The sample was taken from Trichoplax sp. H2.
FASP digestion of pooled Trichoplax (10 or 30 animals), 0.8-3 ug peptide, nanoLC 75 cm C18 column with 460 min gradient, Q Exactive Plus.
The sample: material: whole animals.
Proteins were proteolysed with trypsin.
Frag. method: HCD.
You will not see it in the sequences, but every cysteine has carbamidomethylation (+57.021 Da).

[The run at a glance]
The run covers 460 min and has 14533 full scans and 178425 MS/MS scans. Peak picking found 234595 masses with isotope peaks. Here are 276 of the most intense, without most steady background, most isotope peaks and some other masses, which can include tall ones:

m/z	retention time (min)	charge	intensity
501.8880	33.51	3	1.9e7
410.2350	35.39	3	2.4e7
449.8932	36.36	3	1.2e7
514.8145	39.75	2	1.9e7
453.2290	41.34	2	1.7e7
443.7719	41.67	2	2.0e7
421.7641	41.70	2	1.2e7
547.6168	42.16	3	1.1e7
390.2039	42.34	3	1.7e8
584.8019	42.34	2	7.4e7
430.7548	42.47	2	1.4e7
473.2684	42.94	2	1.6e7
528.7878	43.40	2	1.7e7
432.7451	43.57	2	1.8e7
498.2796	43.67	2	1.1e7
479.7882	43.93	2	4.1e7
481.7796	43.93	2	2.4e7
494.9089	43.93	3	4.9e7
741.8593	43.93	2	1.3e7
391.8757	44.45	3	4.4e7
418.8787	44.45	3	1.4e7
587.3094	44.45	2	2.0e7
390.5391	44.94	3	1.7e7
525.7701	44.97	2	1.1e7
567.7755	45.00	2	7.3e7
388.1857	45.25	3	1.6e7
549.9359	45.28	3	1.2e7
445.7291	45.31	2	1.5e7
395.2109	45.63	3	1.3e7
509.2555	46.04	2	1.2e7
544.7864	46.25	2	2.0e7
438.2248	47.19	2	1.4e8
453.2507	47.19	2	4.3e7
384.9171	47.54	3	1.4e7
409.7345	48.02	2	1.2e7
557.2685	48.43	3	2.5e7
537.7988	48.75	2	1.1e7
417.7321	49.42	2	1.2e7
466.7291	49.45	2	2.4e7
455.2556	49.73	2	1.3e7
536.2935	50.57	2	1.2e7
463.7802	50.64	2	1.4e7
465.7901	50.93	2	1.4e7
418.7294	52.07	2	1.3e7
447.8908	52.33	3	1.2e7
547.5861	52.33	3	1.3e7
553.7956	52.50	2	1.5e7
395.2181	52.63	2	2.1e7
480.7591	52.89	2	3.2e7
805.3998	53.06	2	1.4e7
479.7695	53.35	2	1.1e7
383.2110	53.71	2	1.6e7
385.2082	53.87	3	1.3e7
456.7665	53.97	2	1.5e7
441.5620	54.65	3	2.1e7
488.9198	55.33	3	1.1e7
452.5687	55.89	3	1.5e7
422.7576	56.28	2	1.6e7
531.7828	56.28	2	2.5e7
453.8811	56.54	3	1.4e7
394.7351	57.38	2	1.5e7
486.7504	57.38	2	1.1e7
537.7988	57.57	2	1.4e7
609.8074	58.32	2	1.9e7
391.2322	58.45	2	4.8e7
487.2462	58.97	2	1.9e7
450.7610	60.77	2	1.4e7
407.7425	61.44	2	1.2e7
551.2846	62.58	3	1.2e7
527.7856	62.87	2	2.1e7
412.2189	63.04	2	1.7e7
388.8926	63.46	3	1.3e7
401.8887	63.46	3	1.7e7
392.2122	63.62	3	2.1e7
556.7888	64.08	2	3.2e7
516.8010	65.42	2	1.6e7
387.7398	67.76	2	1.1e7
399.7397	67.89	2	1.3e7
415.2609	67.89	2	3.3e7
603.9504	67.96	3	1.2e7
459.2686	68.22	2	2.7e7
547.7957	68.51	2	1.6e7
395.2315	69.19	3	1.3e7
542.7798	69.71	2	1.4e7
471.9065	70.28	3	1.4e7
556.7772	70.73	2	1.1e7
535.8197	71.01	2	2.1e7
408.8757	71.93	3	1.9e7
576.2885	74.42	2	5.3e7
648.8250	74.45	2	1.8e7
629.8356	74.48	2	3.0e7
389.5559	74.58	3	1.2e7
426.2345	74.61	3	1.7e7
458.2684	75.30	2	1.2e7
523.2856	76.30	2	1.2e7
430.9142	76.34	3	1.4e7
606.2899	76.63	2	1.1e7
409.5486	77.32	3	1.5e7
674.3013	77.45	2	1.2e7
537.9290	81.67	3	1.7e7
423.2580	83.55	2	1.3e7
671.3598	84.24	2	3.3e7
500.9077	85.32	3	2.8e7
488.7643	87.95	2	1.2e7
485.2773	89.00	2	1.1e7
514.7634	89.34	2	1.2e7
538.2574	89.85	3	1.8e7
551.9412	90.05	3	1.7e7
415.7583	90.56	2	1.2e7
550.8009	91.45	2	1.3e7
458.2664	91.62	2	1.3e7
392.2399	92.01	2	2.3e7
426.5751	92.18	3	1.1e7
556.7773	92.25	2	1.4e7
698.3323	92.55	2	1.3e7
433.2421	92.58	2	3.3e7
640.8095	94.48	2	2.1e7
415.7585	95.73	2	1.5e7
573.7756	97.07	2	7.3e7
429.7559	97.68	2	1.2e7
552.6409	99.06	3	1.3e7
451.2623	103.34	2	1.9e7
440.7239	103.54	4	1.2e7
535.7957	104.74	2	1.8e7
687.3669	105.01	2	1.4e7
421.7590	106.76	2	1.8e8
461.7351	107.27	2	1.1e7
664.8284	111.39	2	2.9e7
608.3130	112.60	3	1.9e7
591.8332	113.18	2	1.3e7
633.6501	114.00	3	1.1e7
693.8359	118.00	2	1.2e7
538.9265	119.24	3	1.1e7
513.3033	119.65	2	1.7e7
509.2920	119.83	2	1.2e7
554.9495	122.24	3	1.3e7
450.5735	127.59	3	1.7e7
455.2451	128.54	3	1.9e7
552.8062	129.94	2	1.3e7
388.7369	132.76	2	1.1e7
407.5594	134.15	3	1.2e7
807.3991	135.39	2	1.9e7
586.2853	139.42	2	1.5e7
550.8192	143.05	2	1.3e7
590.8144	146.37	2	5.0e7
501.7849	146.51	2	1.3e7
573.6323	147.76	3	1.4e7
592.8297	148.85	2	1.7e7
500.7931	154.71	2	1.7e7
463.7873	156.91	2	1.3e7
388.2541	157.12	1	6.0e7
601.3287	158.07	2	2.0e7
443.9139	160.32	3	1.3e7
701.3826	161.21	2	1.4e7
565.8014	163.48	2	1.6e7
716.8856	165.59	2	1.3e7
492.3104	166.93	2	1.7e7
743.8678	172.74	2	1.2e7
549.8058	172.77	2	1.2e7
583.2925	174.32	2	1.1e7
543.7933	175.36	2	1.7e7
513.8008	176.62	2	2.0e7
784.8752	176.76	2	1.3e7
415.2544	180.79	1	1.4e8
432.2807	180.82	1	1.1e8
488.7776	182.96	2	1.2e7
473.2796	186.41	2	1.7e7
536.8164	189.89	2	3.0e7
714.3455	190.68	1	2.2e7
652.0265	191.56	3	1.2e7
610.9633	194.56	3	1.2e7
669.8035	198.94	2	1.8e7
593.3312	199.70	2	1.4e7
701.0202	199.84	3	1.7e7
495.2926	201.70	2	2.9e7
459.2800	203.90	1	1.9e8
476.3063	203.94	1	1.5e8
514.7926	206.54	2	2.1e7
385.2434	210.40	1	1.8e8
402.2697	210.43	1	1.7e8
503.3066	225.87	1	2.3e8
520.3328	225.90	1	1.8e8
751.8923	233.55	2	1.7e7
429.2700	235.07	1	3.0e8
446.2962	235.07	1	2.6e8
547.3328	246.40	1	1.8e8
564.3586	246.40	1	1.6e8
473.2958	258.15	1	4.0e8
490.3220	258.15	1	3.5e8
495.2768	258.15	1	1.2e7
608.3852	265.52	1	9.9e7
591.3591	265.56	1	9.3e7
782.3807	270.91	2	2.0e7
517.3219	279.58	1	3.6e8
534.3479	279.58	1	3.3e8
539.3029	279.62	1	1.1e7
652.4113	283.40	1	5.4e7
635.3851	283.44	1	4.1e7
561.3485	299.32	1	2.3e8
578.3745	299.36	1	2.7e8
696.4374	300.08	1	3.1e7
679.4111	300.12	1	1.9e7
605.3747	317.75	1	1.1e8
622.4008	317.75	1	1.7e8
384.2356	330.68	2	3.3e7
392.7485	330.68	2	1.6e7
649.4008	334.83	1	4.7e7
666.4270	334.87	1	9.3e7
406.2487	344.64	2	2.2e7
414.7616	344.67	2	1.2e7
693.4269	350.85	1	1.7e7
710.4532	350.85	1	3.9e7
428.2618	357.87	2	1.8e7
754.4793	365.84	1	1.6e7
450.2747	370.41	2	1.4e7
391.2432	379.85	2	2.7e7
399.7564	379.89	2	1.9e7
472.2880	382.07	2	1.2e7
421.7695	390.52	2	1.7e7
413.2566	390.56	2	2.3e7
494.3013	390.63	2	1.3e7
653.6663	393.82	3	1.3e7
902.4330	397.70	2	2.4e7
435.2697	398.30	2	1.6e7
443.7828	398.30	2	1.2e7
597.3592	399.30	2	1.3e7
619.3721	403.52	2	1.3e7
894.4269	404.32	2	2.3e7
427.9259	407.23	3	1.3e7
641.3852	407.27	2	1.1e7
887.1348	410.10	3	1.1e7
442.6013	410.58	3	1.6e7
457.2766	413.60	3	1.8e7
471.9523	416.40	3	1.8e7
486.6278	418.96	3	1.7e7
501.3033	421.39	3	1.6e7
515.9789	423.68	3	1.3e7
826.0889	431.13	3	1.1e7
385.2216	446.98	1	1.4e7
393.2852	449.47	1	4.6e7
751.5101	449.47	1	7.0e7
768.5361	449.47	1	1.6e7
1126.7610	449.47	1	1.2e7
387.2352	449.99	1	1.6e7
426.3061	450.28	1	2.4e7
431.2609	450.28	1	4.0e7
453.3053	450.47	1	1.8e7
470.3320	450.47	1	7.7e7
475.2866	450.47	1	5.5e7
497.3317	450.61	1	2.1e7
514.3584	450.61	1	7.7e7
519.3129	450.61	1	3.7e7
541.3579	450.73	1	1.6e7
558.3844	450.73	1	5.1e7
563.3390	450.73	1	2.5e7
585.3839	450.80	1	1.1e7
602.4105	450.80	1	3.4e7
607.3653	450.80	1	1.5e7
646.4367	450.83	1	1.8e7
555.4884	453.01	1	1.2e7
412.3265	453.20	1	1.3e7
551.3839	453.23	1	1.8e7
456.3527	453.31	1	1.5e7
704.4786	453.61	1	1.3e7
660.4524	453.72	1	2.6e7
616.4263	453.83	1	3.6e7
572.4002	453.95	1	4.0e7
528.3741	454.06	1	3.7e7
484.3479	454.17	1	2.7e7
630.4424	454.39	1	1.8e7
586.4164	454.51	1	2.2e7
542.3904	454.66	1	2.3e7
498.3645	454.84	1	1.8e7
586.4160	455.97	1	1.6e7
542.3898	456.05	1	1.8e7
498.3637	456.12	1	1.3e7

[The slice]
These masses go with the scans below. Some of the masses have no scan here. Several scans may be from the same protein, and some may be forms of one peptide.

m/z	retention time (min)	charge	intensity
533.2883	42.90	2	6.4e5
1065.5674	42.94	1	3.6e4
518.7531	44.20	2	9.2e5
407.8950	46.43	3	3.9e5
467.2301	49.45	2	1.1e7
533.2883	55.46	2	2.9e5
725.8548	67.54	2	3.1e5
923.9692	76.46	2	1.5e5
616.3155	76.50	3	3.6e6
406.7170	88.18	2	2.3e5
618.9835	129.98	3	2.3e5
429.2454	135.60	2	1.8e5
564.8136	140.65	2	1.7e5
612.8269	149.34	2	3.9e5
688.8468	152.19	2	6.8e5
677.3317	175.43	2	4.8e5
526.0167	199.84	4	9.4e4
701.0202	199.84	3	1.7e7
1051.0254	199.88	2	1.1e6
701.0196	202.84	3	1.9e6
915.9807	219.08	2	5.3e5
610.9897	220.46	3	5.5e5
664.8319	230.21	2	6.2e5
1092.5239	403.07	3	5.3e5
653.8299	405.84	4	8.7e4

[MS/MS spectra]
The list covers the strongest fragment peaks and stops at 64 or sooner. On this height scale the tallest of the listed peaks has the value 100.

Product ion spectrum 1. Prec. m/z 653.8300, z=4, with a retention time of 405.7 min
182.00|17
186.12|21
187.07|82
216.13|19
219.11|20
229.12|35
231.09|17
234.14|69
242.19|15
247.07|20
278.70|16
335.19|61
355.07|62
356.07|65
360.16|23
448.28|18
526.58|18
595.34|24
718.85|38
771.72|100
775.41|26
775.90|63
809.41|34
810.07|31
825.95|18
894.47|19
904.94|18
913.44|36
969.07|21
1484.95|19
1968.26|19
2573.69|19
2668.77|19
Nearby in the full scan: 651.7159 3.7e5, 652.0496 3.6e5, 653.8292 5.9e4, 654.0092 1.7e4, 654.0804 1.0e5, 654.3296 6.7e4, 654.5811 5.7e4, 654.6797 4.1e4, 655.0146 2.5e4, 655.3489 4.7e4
Fragment annotation: b_2 187.07 | y_2-H2O 216.13 | AF internal 219.11 | ID internal 229.12 | y_2 234.14 | LK internal 242.19 | DM internal 247.07 | y_3 335.19 | IDM internal 360.16 | y_4 448.28 | y_5 595.34 | y_13^2+ 718.85 | y_20^3+ 771.72 | y_14^2+ 775.41 | y_21^3+ 809.41 | y_16-NH3^2+ 904.94 | y_16^2+ 913.44
Peptide candidates: {"DAIDMLKEFLGRDPDETAFLTSK": "90%"}
Protein: Peptidase M3A/M3B catalytic domain-containing protein (TRIADDRAFT_22587, B3RQH1, Trichoplax adhaerens)

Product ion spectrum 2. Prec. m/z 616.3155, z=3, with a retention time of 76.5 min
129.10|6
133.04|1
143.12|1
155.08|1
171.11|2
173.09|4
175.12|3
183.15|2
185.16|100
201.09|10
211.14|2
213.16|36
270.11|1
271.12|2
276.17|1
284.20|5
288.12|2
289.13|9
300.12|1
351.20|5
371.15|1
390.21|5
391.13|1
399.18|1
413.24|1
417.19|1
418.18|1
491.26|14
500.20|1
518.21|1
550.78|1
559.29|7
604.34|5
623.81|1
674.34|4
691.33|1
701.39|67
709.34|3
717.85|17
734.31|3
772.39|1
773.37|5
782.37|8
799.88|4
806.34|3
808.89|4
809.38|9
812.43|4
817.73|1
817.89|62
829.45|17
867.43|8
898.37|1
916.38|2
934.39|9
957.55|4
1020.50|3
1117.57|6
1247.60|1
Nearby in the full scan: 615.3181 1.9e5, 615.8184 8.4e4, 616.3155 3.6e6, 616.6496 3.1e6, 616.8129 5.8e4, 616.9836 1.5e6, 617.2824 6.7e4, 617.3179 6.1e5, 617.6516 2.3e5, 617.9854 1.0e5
Fragment annotation: immonium C(cam) 133.04 | VA-CO internal 143.12 | VA internal 171.11 | AE-CO internal 173.09 | y_1 175.12 | PL-CO internal 183.15 | a_2 185.16 | AE internal 201.09 | PL internal 211.14 | b_2 213.16 | AES-H2O internal 270.11 | y_2 276.17 | b_3 284.20 | AES internal 288.12 | CK internal 289.13 | y_6^2+ 351.20 | y_3 390.21 | TEC internal 391.13 | b_4 413.24 | CKQ internal 417.19 | ECK internal 418.18 | y_4 491.26 | y_9-NH3^2+ 550.78 | y_9^2+ 559.29 | y_5 604.34 | y_10^2+ 623.81 | y_11^2+ 674.34 | y_6 701.39 | y_12-NH3^2+ 709.34 | y_12^2+ 717.85 | y_13-H2O^2+ 773.37 | y_13^2+ 782.37 | y_14-H2O^2+ 808.89 | y_14-NH3^2+ 809.38 | y_7-NH3 812.43 | y_14^2+ 817.89 | y_7 829.45 | y_15^2+ 867.43 | y_8 957.55 | y_9 1117.57
Peptide candidates: {"LVAESTECKQPLTNTR": "99%"}
Protein: Lipocalin/cytosolic fatty-acid binding domain-containing protein (TRIADDRAFT_64164, B3S4H0, Trichoplax adhaerens)

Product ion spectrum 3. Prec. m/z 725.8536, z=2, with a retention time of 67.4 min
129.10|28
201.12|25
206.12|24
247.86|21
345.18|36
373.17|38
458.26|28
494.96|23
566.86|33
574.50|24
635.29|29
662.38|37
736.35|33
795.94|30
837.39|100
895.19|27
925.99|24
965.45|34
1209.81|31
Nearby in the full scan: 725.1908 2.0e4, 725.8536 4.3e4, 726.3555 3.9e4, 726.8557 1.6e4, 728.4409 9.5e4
Fragment annotation: y_1-H2O 129.10 | b_2 201.12 | a_4 345.18 | b_4 373.17 | y_6 635.29 | y_7 736.35 | y_8 837.39 | y_9 965.45
Peptide candidates: {"ISDGLQTTASSDQK": "90%"}
Protein: LIM zinc-binding domain-containing protein (TRIADDRAFT_58696, B3S3F2, Trichoplax adhaerens)

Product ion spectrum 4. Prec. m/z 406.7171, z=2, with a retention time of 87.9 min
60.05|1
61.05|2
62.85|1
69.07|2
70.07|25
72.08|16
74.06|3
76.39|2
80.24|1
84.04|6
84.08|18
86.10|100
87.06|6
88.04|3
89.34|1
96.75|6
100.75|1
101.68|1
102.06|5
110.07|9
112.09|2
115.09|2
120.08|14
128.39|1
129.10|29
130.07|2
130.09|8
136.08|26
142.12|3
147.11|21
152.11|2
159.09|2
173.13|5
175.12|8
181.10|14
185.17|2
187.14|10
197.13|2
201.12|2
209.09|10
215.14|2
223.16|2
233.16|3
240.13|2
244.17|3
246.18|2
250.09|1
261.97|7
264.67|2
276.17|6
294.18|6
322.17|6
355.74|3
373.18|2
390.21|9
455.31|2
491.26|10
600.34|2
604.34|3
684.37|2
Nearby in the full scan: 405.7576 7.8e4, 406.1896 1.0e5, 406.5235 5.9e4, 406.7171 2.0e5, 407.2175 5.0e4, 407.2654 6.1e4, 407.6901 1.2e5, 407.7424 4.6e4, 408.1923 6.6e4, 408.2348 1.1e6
Compared with scan 2, the neutral mass is about 1034.51 Da lighter. Shared peaks include scan 2's y_1, y_2, y_3, y_4 and y_5.
Fragment annotation: immonium P 70.07 | immonium T 74.06 | a_1 84.04 | immonium L/I 86.10 | immonium N 87.06 | immonium R-NH3 112.09 | y_1 175.12 | a_2 181.10 | LT-CO internal 187.14 | LT-H2O internal 197.13 | b_2 209.09 | LT internal 215.14 | y_2 276.17 | a_3 294.18 | b_3 322.17 | y_3 390.21 | y_4 491.26 | y_5 604.34 | y_6-NH3 684.37
Peptide candidates: {"[Gln->pyro-Glu]-QPLTNTR": "99%"}
Protein: Lipocalin/cytosolic fatty-acid binding domain-containing protein (TRIADDRAFT_64164, B3S4H0, Trichoplax adhaerens)

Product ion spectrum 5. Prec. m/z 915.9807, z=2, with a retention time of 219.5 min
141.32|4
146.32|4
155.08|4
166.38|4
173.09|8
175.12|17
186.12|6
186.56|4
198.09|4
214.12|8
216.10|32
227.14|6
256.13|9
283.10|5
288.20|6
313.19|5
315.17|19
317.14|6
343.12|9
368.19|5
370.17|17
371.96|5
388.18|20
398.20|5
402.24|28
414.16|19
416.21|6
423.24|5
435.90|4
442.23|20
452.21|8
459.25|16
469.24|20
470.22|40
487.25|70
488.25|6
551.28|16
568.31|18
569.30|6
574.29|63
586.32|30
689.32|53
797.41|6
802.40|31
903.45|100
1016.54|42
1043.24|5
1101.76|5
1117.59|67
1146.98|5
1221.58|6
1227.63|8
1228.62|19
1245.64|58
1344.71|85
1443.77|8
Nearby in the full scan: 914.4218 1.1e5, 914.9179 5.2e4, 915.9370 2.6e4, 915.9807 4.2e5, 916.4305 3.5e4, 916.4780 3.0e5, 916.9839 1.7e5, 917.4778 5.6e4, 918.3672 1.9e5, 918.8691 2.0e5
Fragment annotation: b_2-H2O 155.08 | b_2 173.09 | y_1 175.12 | NV-CO internal 186.12 | TN-H2O internal 198.09 | NV internal 214.12 | TN internal 216.10 | b_3-H2O 256.13 | y_2 288.20 | NVV internal 313.19 | TNV internal 315.17 | TTN internal 317.14 | b_4-H2O 370.17 | b_4 388.18 | y_3 402.24 | TTNV internal 416.21 | a_5 459.25 | b_5-H2O 469.24 | b_5-NH3 470.22 | b_5 487.25 | b_6-H2O 568.31 | b_6-NH3 569.30 | y_5 574.29 | b_6 586.32 | y_6 689.32 | b_8-H2O 797.41 | y_7 802.40 | y_8 903.45 | y_9 1016.54 | y_10 1117.59 | y_11-H2O 1227.63 | y_11-NH3 1228.62 | y_11 1245.64 | y_12 1344.71 | y_13 1443.77
Peptide candidates: {"ATTNVVQTITIDGDNIR": "99%"}
Protein: Lipocalin/cytosolic fatty-acid binding domain-containing protein (TRIADDRAFT_64164, B3S4H0, Trichoplax adhaerens)

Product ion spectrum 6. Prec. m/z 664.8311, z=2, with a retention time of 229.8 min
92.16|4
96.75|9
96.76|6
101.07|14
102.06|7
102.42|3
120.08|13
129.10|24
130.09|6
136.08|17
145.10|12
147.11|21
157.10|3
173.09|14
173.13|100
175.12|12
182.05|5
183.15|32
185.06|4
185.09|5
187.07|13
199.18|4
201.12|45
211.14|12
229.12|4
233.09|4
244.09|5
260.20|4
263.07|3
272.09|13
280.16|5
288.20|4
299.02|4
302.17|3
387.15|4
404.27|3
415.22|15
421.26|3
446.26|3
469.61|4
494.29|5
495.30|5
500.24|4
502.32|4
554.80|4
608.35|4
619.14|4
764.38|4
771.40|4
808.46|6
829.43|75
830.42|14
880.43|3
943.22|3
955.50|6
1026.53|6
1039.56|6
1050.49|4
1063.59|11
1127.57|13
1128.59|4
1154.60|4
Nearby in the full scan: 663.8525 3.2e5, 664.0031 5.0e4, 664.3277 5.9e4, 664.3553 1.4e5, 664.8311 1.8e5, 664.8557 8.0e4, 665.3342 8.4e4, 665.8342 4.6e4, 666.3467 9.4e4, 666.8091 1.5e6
Fragment annotation: immonium E 102.06 | y_1-H2O 129.10 | y_1-NH3 130.09 | y_1 147.11 | b_2-H2O 185.06 | b_3-H2O 272.09 | b_4 387.15 | y_7^2+ 415.22 | b_5 500.24 | y_4 502.32 | y_10-H2O^2+ 554.80 | y_7 829.43 | y_9 1039.56
Peptide candidates: {"DSSPIPDDLLEK": "90%"}
Protein: Peptidase M3A/M3B catalytic domain-containing protein (TRIADDRAFT_22587, B3RQH1, Trichoplax adhaerens)

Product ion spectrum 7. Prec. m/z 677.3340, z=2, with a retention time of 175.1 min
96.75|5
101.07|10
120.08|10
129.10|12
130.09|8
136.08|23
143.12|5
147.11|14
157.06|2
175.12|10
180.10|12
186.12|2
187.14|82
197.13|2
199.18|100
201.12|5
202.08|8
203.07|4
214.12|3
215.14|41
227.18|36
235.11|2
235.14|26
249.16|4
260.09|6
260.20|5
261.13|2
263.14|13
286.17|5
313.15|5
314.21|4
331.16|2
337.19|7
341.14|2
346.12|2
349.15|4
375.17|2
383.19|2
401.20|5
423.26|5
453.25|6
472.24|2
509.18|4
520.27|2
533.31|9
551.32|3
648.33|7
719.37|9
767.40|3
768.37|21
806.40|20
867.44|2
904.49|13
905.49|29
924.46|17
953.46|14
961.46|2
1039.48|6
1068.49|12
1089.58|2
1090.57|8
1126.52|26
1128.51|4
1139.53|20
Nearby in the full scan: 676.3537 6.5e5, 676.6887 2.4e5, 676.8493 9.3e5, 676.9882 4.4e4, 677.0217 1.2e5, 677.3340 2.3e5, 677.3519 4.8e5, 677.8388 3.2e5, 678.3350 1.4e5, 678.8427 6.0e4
Fragment annotation: immonium F 120.08 | y_1 175.12 | a_2 187.14 | b_2-H2O 197.13 | b_2 215.14 | b_3 286.17 | b_4-H2O 383.19 | b_4 401.20 | y_5 533.31 | y_6 648.33 | y_7 719.37 | y_8 806.40 | y_9 953.46 | y_10 1068.49 | y_11 1139.53
Peptide candidates: {"TLADFSADSSAIR": "99%"}
Protein: Peptidase M3A/M3B catalytic domain-containing protein (TRIADDRAFT_22587, B3RQH1, Trichoplax adhaerens)
Probably co-isolated: LLSDGVGCQYLK, 2+, precursor 676.85. Ions: y_1 147.11 | b_2 227.18 | y_2 260.20 | b_3 314.21 | y_3 423.26 | y_4 551.32 | y_6 768.37 | y_7 867.44 | y_8 924.46 | y_10 1126.52

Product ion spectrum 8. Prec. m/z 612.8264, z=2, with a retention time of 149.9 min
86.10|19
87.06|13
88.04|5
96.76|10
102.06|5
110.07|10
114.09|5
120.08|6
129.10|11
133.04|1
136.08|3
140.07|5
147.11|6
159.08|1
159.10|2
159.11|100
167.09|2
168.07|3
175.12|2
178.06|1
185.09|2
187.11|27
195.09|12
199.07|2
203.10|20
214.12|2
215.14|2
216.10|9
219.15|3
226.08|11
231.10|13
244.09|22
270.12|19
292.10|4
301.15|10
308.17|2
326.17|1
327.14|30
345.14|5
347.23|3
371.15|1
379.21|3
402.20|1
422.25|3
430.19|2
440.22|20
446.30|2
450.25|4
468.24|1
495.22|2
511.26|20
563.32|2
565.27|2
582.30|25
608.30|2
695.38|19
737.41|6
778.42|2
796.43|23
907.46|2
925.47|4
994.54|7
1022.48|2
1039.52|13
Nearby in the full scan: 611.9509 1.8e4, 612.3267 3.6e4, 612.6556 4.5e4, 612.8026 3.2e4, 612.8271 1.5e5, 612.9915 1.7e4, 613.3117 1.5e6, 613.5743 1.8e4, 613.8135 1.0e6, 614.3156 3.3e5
Fragment annotation: immonium L/I 86.10 | immonium E 102.06 | y_1-H2O 129.10 | immonium Y 136.08 | y_1 147.11 | a_2 203.10 | b_2 231.10 | y_3 347.23 | y_4 446.30 | y_6 737.41
Peptide candidates: {"TESGLYQVSLK": "90%"}
Protein: Peptidase M3A/M3B catalytic domain-containing protein (TRIADDRAFT_22587, B3RQH1, Trichoplax adhaerens)
Probably co-isolated: SVNETLAALGHN, 2+, precursor 613.31. Ions: b_2 187.11 | y_2 270.12 | b_3 301.15 | y_3 327.14 | b_4 430.19 | y_4 440.22 | y_5 511.26 | y_6 582.30 | y_7 695.38 | y_8 796.43 | y_9 925.47 | y_10 1039.52

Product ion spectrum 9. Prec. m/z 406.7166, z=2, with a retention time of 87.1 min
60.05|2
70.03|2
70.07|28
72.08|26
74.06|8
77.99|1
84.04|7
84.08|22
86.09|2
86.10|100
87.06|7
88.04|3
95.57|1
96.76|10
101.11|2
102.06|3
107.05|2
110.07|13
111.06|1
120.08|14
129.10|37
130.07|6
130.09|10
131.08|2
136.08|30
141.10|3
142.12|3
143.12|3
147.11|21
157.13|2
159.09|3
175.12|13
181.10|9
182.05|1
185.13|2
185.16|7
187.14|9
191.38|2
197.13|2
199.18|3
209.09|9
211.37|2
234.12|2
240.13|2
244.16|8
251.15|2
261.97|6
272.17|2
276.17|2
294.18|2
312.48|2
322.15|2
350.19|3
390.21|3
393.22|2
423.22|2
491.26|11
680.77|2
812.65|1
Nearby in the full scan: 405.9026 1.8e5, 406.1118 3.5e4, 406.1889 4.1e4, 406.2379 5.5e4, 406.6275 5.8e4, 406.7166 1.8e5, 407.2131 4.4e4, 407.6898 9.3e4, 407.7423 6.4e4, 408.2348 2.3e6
The same precursor as scan 4. The peaks in common include scan 4's b_2, y_1, y_2, y_3 and y_4.
Fragment annotation: immonium P 70.07 | immonium T 74.06 | a_1 84.04 | immonium L/I 86.10 | immonium N 87.06 | y_1 175.12 | a_2 181.10 | b_2 209.09 | y_2 276.17 | a_3 294.18 | y_3 390.21 | b_4 423.22 | y_4 491.26
Peptide candidates: {"[Gln->pyro-Glu]-QPLTNTR": "98%"}
Protein: Lipocalin/cytosolic fatty-acid binding domain-containing protein (TRIADDRAFT_64164, B3S4H0, Trichoplax adhaerens)

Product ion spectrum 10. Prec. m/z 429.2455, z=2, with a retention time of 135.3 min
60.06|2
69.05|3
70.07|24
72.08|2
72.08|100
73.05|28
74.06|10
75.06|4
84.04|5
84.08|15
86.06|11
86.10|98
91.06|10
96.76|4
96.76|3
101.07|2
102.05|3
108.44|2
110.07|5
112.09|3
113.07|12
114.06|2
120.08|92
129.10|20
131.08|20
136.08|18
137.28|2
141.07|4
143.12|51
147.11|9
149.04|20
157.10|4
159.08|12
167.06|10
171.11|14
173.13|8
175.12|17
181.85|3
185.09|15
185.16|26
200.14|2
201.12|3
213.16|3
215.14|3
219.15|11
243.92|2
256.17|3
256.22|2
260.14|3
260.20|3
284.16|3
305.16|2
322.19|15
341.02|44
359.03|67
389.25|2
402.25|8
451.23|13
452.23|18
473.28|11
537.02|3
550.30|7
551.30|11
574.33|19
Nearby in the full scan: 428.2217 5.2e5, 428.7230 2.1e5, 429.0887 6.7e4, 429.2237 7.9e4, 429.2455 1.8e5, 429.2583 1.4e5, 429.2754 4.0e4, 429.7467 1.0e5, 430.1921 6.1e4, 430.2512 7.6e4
Fragment annotation: immonium V 72.08 | immonium T 74.06 | a_1 86.06 | immonium L/I 86.10 | immonium R-NH3 112.09 | b_1 114.06 | a_2 157.10 | y_1 175.12 | b_2 185.09 | a_3 256.17 | b_3 284.16 | y_3 402.25 | y_4 473.28 | y_5 574.33
Peptide candidates: {"[Acetyl]-AAVTAINR": "99%"}
Protein: Peptidase M3A/M3B catalytic domain-containing protein (TRIADDRAFT_22587, B3RQH1, Trichoplax adhaerens)

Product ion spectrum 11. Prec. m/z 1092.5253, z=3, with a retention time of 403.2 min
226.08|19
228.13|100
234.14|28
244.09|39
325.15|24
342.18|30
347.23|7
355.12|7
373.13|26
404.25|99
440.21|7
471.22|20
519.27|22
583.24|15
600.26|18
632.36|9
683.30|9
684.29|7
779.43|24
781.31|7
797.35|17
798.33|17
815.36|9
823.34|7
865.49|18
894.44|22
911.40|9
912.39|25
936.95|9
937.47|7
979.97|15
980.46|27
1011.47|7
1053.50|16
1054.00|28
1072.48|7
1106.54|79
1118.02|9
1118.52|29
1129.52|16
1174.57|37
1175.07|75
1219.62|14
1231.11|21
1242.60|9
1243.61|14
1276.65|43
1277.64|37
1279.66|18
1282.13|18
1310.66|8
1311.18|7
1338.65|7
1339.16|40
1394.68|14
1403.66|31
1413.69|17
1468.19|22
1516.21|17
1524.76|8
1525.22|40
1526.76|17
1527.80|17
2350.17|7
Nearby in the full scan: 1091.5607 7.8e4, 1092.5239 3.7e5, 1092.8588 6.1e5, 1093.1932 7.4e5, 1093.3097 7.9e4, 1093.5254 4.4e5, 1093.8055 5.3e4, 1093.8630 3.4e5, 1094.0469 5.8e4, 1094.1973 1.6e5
Fragment annotation: NE-H2O internal 226.08 | b_2 228.13 | y_2 234.14 | NE internal 244.09 | b_3-NH3 325.15 | b_3 342.18 | y_3 347.23 | NEE-H2O internal 355.12 | NEE internal 373.13 | y_4 404.25 | b_4 471.22 | y_5 519.27 | b_5-NH3 583.24 | b_5 600.26 | y_6 632.36 | y_7 779.43 | b_7-H2O 797.35 | b_7-NH3 798.33 | b_7 815.36 | b_8-NH3 911.40 | y_18^2+ 979.97 | y_18^2+ isotope 980.46 | y_19^2+ 1053.50 | y_19^2+ isotope 1054.00 | y_10 1106.54 | y_20^2+ 1118.02 | y_21^2+ 1174.57 | y_21^2+ isotope 1175.07 | y_11 1219.62 | y_22^2+ 1231.11 | y_12 1276.65 | y_24^2+ 1338.65 | y_25-NH3^2+ 1394.68 | y_13 1413.69 | y_27-NH3^2+ 1516.21 | y_14 1526.76
Peptide candidates: {"NLNEENTILEFSTEDLHGLPDDFLDGLSK": "99%"}
Protein: Peptidase M3A/M3B catalytic domain-containing protein (TRIADDRAFT_22587, B3RQH1, Trichoplax adhaerens)

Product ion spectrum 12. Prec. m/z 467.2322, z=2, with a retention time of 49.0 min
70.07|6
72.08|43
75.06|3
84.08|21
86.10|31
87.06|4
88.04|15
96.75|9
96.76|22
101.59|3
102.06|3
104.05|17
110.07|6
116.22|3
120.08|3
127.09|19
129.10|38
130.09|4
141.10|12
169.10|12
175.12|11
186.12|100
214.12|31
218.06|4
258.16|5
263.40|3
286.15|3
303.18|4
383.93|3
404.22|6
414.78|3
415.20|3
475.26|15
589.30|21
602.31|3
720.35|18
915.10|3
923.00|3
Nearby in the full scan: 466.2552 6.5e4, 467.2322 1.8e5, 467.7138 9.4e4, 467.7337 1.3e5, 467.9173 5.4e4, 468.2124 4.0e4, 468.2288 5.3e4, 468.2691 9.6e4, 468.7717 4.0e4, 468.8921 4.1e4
Fragment annotation: immonium V 72.08 | a_1 87.06 | immonium M 104.05 | y_1 175.12 | a_2 186.12 | b_2 214.12 | y_3-NH3 286.15 | y_3 303.18 | y_4 404.22 | y_5 475.26 | y_6 589.30 | y_7 720.35
Peptide candidates: {"NVMNATAGR": "99%"}
Protein: Peptidase M3A/M3B catalytic domain-containing protein (TRIADDRAFT_22587, B3RQH1, Trichoplax adhaerens)

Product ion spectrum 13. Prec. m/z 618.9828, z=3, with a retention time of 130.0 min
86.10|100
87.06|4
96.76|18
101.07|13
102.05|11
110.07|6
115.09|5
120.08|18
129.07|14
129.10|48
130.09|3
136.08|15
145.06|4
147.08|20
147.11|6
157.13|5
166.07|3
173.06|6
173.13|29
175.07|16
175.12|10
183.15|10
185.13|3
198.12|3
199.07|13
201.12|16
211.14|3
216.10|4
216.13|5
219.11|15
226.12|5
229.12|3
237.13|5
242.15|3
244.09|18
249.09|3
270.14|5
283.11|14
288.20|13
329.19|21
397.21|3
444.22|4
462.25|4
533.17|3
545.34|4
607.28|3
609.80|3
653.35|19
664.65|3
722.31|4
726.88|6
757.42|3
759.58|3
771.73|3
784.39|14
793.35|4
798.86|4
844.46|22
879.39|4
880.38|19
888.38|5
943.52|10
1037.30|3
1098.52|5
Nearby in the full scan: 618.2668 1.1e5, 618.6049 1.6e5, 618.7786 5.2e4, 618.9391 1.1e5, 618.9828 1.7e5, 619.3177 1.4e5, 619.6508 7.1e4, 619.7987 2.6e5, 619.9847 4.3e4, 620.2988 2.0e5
Fragment annotation: immonium L/I 86.10 | immonium Q 101.07 | immonium E 102.05 | immonium H 110.07 | immonium F 120.08 | a_2 147.08 | SI-CO internal 173.13 | b_2 175.07 | y_1 175.12 | PQ-CO internal 198.12 | SI internal 201.12 | PQ internal 226.12 | ID internal 229.12 | HV internal 237.13 | b_3-H2O 270.14 | y_2 288.20 | y_4 545.34 | y_11^2+ 653.35 | y_12^2+ 726.88 | y_6 757.42 | y_13^2+ 784.39 | y_7 844.46 | y_8 943.52 | b_10 1098.52
Peptide candidates: {"SSIDFPQHVSPDKEIR": "99%"}
Protein: Peptidase M3A/M3B catalytic domain-containing protein (TRIADDRAFT_22587, B3RQH1, Trichoplax adhaerens)

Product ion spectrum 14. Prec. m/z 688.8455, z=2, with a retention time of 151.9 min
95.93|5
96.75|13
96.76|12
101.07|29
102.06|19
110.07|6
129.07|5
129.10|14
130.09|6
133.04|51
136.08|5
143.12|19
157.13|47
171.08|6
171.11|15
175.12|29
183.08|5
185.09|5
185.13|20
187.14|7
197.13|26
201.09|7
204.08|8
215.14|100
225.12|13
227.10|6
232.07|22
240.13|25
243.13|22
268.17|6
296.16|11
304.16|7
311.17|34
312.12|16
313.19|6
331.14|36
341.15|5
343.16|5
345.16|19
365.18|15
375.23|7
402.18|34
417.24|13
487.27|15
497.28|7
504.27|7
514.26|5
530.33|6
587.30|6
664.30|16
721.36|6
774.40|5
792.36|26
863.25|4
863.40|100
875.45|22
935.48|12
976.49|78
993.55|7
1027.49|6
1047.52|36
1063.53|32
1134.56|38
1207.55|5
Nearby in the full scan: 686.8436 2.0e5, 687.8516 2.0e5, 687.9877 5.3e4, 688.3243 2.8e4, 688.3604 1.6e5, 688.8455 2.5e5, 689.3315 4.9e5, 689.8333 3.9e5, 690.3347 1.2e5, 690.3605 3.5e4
Fragment annotation: a_1 102.06 | y_1 175.12 | a_2 215.14 | b_2-H2O 225.12 | b_2 243.13 | b_3-H2O 296.16 | y_2 304.16 | y_3 417.24 | y_4 530.33 | y_6 774.40 | y_7 875.45 | y_8 976.49 | y_9 1063.53 | y_10 1134.56
Peptide candidates: {"EIASTTDELIER": "99%"}
Protein: Peptidase M3A/M3B catalytic domain-containing protein (TRIADDRAFT_22587, B3RQH1, Trichoplax adhaerens)
Probably co-isolated: GLCAIAQCESLR, 2+, precursor 689.33. Ions: b_2 171.11 | b_3 331.14 | y_3 375.23 | b_4 402.18 | y_4 504.27 | y_5 664.30 | y_6 792.36 | y_7 863.40 | y_9 1047.52 | y_10 1207.55

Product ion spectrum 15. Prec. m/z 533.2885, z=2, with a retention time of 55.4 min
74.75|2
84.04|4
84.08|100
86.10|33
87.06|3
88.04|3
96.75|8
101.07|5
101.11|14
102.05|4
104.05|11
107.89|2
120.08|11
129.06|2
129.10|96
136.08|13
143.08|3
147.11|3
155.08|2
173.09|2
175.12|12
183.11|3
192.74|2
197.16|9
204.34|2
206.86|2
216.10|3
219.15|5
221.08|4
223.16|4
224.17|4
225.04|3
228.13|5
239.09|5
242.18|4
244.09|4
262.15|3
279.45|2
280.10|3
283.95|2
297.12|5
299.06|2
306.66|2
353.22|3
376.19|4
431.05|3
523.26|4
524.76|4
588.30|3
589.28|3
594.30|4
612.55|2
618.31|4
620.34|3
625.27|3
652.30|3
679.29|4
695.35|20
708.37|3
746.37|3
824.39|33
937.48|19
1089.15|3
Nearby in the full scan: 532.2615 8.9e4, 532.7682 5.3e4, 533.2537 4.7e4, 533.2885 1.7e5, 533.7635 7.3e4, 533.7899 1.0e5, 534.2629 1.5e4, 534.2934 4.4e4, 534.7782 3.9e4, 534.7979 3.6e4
Fragment annotation: immonium E-H2O 84.04 | immonium K-NH3 84.08 | immonium L/I 86.10 | immonium N 87.06 | a_1 101.11 | immonium E 102.05 | immonium F 120.08 | y_1 175.12 | b_2-H2O 224.17 | b_2 242.18 | y_2 262.15 | b_3-H2O 353.22 | y_3 376.19 | y_4 523.26 | y_5 594.30 | y_6 695.35 | y_7 824.39 | y_8 937.48
Peptide candidates: {"KLETAFNSR": "99%"}
Protein: Peptidase M3A/M3B catalytic domain-containing protein (TRIADDRAFT_22587, B3RQH1, Trichoplax adhaerens)

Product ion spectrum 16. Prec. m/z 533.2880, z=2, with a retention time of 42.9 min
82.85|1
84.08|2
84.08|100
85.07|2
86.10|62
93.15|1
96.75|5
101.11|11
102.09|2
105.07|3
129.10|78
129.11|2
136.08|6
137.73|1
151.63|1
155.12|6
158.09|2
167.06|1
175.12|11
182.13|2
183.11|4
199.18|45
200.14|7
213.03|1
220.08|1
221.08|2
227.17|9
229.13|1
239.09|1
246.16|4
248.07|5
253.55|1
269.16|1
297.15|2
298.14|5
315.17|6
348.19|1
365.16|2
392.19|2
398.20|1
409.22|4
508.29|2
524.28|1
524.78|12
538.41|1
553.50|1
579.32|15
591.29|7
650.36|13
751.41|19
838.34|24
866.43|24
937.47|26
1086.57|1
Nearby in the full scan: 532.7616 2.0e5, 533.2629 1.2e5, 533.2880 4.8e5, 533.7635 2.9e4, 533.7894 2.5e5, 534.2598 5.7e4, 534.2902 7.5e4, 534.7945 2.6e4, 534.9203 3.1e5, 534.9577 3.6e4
Fragment annotation: immonium K-NH3 84.08 | a_1 101.11 | immonium R 129.11 | immonium Y 136.08 | y_1-NH3 158.09 | y_1 175.12 | b_2-H2O 182.13 | b_2-NH3 183.11 | b_2 200.14 | y_2 246.16 | b_3-H2O 297.15 | b_3-NH3 298.14 | b_3 315.17 | y_3-NH3 392.19 | b_4-H2O 398.20 | y_3 409.22 | y_4 508.29 | precursor-H2O^2+ 524.28 | precursor-NH3^2+ 524.78 | y_5 579.32 | y_6 650.36 | y_7 751.41 | y_8 866.43 | y_9 937.47
Peptide candidates: {"KADTAAVYAR": "99%"}
Protein: Peptidase M3A/M3B catalytic domain-containing protein (TRIADDRAFT_22587, B3RQH1, Trichoplax adhaerens)

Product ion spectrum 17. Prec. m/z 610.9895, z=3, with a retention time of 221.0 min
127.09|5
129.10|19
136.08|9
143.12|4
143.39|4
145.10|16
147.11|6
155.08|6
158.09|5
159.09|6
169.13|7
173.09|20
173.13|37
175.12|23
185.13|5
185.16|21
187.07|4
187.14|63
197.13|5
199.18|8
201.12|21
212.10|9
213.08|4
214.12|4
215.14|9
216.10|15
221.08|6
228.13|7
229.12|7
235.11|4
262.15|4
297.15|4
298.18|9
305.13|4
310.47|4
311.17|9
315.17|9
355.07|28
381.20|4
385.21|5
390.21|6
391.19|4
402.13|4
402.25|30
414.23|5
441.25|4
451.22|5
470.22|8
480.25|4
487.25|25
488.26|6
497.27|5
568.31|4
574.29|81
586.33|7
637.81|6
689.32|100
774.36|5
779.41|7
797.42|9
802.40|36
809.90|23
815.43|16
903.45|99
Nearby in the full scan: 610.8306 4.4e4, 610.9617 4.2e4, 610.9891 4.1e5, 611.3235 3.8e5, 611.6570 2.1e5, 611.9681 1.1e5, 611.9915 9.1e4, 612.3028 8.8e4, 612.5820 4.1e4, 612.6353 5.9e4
The same neutral mass as scan 5, in a different charge state, but 2 min later. The peaks in common include that scan's b_2, b_5, y_1, y_3, y_5, y_6, y_7 and y_8.
Fragment annotation: a_2 145.10 | b_2-H2O 155.08 | y_1-NH3 158.09 | b_2 173.09 | y_1 175.12 | TI-CO internal 187.14 | TI-H2O internal 197.13 | ID-CO internal 201.12 | NV internal 214.12 | TI internal 215.14 | TN internal 216.10 | VQ internal 228.13 | ID internal 229.12 | TNV internal 315.17 | DGDN internal 402.13 | y_3 402.25 | TNVV internal 414.23 | b_5-NH3 470.22 | b_5 487.25 | b_6-H2O 568.31 | y_5 574.29 | y_6 689.32 | y_14^2+ 779.41 | b_8-H2O 797.42 | y_7 802.40 | b_8 815.43 | y_8 903.45
Peptide candidates: {"ATTNVVQTITIDGDNIR": "99%"}
Protein: Lipocalin/cytosolic fatty-acid binding domain-containing protein (TRIADDRAFT_64164, B3S4H0, Trichoplax adhaerens)

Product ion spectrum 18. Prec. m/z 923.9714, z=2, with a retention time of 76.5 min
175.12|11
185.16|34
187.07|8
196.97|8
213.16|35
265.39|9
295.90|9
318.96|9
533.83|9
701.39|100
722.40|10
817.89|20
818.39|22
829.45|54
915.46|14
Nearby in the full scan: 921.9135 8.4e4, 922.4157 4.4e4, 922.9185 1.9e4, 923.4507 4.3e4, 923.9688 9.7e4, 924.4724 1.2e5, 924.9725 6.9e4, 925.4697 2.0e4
The same neutral mass as scan 2, at another charge and at about the same time. Shared peaks include that scan's b_2, y_1, y_6, y_7 and y_14^2+.
Fragment annotation: y_1 175.12 | a_2 185.16 | b_2 213.16 | y_6 701.39 | y_14^2+ 817.89 | y_7 829.45 | precursor-NH3^2+ 915.46
Peptide candidates: {"LVAESTECKQPLTNTR": "90%"}
Protein: Lipocalin/cytosolic fatty-acid binding domain-containing protein (TRIADDRAFT_64164, B3S4H0, Trichoplax adhaerens)

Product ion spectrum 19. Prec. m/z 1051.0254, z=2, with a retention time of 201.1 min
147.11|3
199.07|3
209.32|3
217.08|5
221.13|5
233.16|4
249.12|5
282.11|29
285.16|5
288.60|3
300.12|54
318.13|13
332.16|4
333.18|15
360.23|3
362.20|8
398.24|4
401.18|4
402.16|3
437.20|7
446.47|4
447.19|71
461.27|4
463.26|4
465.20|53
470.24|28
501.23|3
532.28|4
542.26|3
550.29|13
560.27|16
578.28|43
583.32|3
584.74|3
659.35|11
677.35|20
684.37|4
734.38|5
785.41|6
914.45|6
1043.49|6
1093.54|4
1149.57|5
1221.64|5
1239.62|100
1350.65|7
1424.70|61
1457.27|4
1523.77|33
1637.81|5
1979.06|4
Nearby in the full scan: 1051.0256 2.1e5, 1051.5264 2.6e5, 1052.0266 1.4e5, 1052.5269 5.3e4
Fragment annotation: y_1 147.11 | b_2-H2O 199.07 | b_2 217.08 | TF-CO internal 221.13 | TF internal 249.12 | VGQ internal 285.16 | b_3-H2O 300.12 | b_3 318.13 | y_3 333.18 | FIV internal 360.23 | TFI internal 362.20 | IVGQ internal 398.24 | a_4 437.20 | b_4-H2O 447.19 | TFIV internal 461.27 | b_4 465.20 | y_4 470.24 | a_5 550.29 | b_5-H2O 560.27 | b_5 578.28 | y_5 583.32 | b_6-H2O 659.35 | b_6 677.35 | y_6 684.37 | b_7 734.38 | y_7 785.41 | y_8 914.45 | y_9 1043.49 | y_11 1239.62 | y_12-NH3 1350.65 | y_13 1424.70 | y_14 1523.77
Peptide candidates: {"DTTFIVGQPVEETTLHGEK": "99%"}
Protein: Lipocalin/cytosolic fatty-acid binding domain-containing protein (TRIADDRAFT_64164, B3S4H0, Trichoplax adhaerens)

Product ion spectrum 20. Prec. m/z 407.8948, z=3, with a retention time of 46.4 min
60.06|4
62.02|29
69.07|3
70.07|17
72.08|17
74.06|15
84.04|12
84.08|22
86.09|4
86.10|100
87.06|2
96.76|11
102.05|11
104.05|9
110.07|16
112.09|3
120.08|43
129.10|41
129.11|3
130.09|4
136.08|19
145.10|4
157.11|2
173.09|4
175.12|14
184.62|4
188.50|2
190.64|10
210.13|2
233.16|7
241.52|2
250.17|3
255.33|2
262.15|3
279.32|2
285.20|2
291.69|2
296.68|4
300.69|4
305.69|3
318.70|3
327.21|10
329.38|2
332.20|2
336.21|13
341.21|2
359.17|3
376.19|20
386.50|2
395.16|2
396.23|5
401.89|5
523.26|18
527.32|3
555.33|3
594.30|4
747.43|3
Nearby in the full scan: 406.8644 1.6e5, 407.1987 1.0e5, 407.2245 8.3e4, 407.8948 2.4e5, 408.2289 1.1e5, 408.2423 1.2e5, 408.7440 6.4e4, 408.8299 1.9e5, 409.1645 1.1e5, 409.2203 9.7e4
Relative to scan 15, the neutral mass is about 156.10 Da heavier. The peaks in common include scan 15's y_1, y_2, y_3, y_4 and y_5.
Fragment annotation: immonium T 74.06 | immonium E-H2O 84.04 | immonium K-NH3 84.08 | immonium L/I 86.10 | immonium N 87.06 | immonium E 102.05 | immonium R-NH3 112.09 | immonium F 120.08 | TA-CO internal 145.10 | y_1-H2O 157.11 | TA internal 173.09 | y_1 175.12 | b_3-H2O^2+ 190.64 | y_2 262.15 | b_2 285.20 | b_5-H2O^2+ 305.69 | b_6-H2O^2+ 341.21 | y_3-NH3 359.17 | y_3 376.19 | precursor-H2O^3+ 401.89 | y_4 523.26 | y_5 594.30
Peptide candidates: {"RKLETAFNSR": "99%"}
Protein: Peptidase M3A/M3B catalytic domain-containing protein (TRIADDRAFT_22587, B3RQH1, Trichoplax adhaerens)

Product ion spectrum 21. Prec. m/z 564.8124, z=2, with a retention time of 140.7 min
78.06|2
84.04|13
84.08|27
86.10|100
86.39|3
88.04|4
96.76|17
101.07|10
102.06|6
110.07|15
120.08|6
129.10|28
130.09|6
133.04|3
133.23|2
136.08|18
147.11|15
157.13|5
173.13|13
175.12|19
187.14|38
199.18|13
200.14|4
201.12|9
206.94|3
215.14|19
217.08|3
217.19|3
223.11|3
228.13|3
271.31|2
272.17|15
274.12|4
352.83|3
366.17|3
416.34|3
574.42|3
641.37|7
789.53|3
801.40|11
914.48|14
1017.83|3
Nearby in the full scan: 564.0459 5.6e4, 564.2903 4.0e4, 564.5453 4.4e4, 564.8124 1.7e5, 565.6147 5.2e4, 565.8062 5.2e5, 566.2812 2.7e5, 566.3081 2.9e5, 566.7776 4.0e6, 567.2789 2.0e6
Fragment annotation: immonium Q-NH3 84.04 | immonium L/I 86.10 | immonium Q 101.07 | immonium C(cam) 133.04 | y_1 175.12 | a_2 187.14 | b_2 215.14 | y_2 272.17 | LC internal 274.12 | y_6 641.37 | y_7 801.40 | y_8 914.48
Peptide candidates: {"TILCQGALPR": "99%"}
Protein: FZ domain-containing protein (TRIADDRAFT_54735, B3RSU7, Trichoplax adhaerens)

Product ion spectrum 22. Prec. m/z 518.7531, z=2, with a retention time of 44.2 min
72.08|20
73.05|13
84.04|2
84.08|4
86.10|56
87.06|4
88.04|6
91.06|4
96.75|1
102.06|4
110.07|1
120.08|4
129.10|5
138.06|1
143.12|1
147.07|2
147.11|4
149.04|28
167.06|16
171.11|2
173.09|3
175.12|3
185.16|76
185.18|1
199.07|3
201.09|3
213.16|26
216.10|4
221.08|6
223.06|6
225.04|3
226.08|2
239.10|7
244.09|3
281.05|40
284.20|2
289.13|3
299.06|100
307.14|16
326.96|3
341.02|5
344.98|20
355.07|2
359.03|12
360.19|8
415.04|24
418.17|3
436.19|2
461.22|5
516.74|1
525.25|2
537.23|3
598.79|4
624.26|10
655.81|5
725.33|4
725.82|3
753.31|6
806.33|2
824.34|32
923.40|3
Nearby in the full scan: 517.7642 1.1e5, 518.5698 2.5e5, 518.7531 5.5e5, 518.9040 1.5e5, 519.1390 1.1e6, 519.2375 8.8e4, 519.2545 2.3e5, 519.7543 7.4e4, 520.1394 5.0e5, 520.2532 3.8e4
Against scan 2, the neutral mass is about 810.43 Da lighter. Recurring here: that scan's b_2 and b_3. Moved by the same mass: that scan's y_8 to 147.11 (y_1 here), y_9 to 307.14 (y_2 here).
Fragment annotation: immonium V 72.08 | immonium E-H2O 84.04 | immonium K-NH3 84.08 | immonium L/I 86.10 | immonium E 102.06 | y_1-H2O 129.10 | VA-CO internal 143.12 | y_1 147.11 | VA internal 171.11 | AE-CO internal 173.09 | a_2 185.16 | AE internal 201.09 | b_2 213.16 | b_3 284.20 | y_2-H2O 289.13 | y_2 307.14 | y_3-H2O 418.17 | y_3 436.19 | y_4 537.23 | y_5 624.26 | y_6 753.31 | y_7-H2O 806.33 | y_7 824.34 | y_8 923.40
Peptide candidates: {"LVAESTECK": "99%"}
Protein: Lipocalin/cytosolic fatty-acid binding domain-containing protein (TRIADDRAFT_64164, B3S4H0, Trichoplax adhaerens)

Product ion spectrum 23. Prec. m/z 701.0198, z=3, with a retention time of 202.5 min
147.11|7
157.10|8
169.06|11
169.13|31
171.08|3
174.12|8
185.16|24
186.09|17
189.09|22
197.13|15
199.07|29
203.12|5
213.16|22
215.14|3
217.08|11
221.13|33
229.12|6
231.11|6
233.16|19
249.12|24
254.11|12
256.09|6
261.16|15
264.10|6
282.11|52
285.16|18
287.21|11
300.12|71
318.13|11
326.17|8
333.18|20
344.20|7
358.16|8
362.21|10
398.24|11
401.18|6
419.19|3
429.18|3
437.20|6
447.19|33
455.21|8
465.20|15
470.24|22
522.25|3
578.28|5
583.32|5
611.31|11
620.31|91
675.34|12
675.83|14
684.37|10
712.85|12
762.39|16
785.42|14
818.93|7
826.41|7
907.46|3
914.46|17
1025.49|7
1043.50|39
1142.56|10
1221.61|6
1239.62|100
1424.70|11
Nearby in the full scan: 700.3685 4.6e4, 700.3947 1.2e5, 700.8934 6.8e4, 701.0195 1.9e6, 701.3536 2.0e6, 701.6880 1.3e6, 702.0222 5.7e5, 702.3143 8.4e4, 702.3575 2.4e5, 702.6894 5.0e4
Same neutral mass as scan 19, in a different charge state. Shared peaks include that scan's y_4, y_5, y_6, y_7, y_8, y_9, y_11 and y_13.
Fragment annotation: y_1 147.11 | VG internal 157.10 | PV-CO internal 169.13 | IV-CO internal 185.16 | GQ internal 186.09 | a_2 189.09 | PV internal 197.13 | b_2-H2O 199.07 | IV internal 213.16 | TL internal 215.14 | b_2 217.08 | TF-CO internal 221.13 | VE internal 229.12 | TF-H2O internal 231.11 | FI-CO internal 233.16 | TF internal 249.12 | FI internal 261.16 | VGQ internal 285.16 | b_3-H2O 300.12 | b_3 318.13 | PVE internal 326.17 | y_3 333.18 | TFI-H2O internal 344.20 | VEE internal 358.16 | TFI internal 362.21 | IVGQ internal 398.24 | a_4 437.20 | b_4-H2O 447.19 | PVEE internal 455.21 | b_4 465.20 | y_4 470.24 | y_9^2+ 522.25 | b_5 578.28 | y_5 583.32 | y_11-H2O^2+ 611.31 | y_11^2+ 620.31 | y_12-H2O^2+ 675.34 | y_12-NH3^2+ 675.83 | y_6 684.37 | y_13^2+ 712.85 | y_14^2+ 762.39 | y_7 785.42 | y_15^2+ 818.93 | y_8 914.46 | y_9-H2O 1025.49 | y_9 1043.50 | y_10 1142.56 | y_11-H2O 1221.61 | y_11 1239.62 | y_13 1424.70
Peptide candidates: {"DTTFIVGQPVEETTLHGEK": "99%"}
Protein: Lipocalin/cytosolic fatty-acid binding domain-containing protein (TRIADDRAFT_64164, B3S4H0, Trichoplax adhaerens)

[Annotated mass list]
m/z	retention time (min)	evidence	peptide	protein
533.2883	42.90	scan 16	KADTAAVYAR	Peptidase M3A/M3B catalytic domain-containing protein (B3RQH1)
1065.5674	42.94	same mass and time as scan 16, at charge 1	KADTAAVYAR	Peptidase M3A/M3B catalytic domain-containing protein (B3RQH1)
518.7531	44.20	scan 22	LVAESTECK	Lipocalin/cytosolic fatty-acid binding domain-containing protein (B3S4H0)
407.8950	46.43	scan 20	RKLETAFNSR	Peptidase M3A/M3B catalytic domain-containing protein (B3RQH1)
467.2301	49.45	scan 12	NVMNATAGR	Peptidase M3A/M3B catalytic domain-containing protein (B3RQH1)
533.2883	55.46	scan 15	KLETAFNSR	Peptidase M3A/M3B catalytic domain-containing protein (B3RQH1)
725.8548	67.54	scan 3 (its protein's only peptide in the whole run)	ISDGLQTTASSDQK	LIM zinc-binding domain-containing protein (B3S3F2) (rests on one peptide)
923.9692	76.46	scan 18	LVAESTECKQPLTNTR	Lipocalin/cytosolic fatty-acid binding domain-containing protein (B3S4H0)
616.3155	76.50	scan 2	LVAESTECKQPLTNTR	Lipocalin/cytosolic fatty-acid binding domain-containing protein (B3S4H0)
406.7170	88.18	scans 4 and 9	[Gln->pyro-Glu]-QPLTNTR	Lipocalin/cytosolic fatty-acid binding domain-containing protein (B3S4H0)
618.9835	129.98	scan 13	SSIDFPQHVSPDKEIR	Peptidase M3A/M3B catalytic domain-containing protein (B3RQH1)
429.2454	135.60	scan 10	[Acetyl]-AAVTAINR	Peptidase M3A/M3B catalytic domain-containing protein (B3RQH1)
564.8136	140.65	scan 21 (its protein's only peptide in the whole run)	TILCQGALPR	FZ domain-containing protein (B3RSU7) (rests on one peptide)
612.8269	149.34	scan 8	TESGLYQVSLK	Peptidase M3A/M3B catalytic domain-containing protein (B3RQH1)
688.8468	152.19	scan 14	EIASTTDELIER	Peptidase M3A/M3B catalytic domain-containing protein (B3RQH1)
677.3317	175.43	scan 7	TLADFSADSSAIR	Peptidase M3A/M3B catalytic domain-containing protein (B3RQH1)
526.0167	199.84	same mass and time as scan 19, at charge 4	DTTFIVGQPVEETTLHGEK	Lipocalin/cytosolic fatty-acid binding domain-containing protein (B3S4H0)
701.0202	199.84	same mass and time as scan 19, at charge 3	DTTFIVGQPVEETTLHGEK	Lipocalin/cytosolic fatty-acid binding domain-containing protein (B3S4H0)
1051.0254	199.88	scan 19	DTTFIVGQPVEETTLHGEK	Lipocalin/cytosolic fatty-acid binding domain-containing protein (B3S4H0)
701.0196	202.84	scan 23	DTTFIVGQPVEETTLHGEK	Lipocalin/cytosolic fatty-acid binding domain-containing protein (B3S4H0)
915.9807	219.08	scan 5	ATTNVVQTITIDGDNIR	Lipocalin/cytosolic fatty-acid binding domain-containing protein (B3S4H0)
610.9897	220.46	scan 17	ATTNVVQTITIDGDNIR	Lipocalin/cytosolic fatty-acid binding domain-containing protein (B3S4H0)
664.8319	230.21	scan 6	DSSPIPDDLLEK	Peptidase M3A/M3B catalytic domain-containing protein (B3RQH1)
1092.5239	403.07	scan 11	NLNEENTILEFSTEDLHGLPDDFLDGLSK	Peptidase M3A/M3B catalytic domain-containing protein (B3RQH1)
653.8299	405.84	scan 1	DAIDMLKEFLGRDPDETAFLTSK	Peptidase M3A/M3B catalytic domain-containing protein (B3RQH1)

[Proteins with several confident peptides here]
- Scans 1, 6, 7, 8, 10, 11, 12, 13, 14, 15, 16 and 20: 12 peptides of Peptidase M3A/M3B catalytic domain-containing protein (TRIADDRAFT_22587, B3RQH1, Trichoplax adhaerens). These scans cover residues 2-9, 18-29, 53-81, 166-205, 223-232, 512-523, 554-563, 615-623 and 637-659 of its 664 residues.
- Scans 2, 4, 5, 9, 17, 18, 19, 22 and 23: 5 peptides of Lipocalin/cytosolic fatty-acid binding domain-containing protein (TRIADDRAFT_64164, B3S4H0, Trichoplax adhaerens). These scans cover residues 27-43, 54-72 and 84-99 of its 120 residues.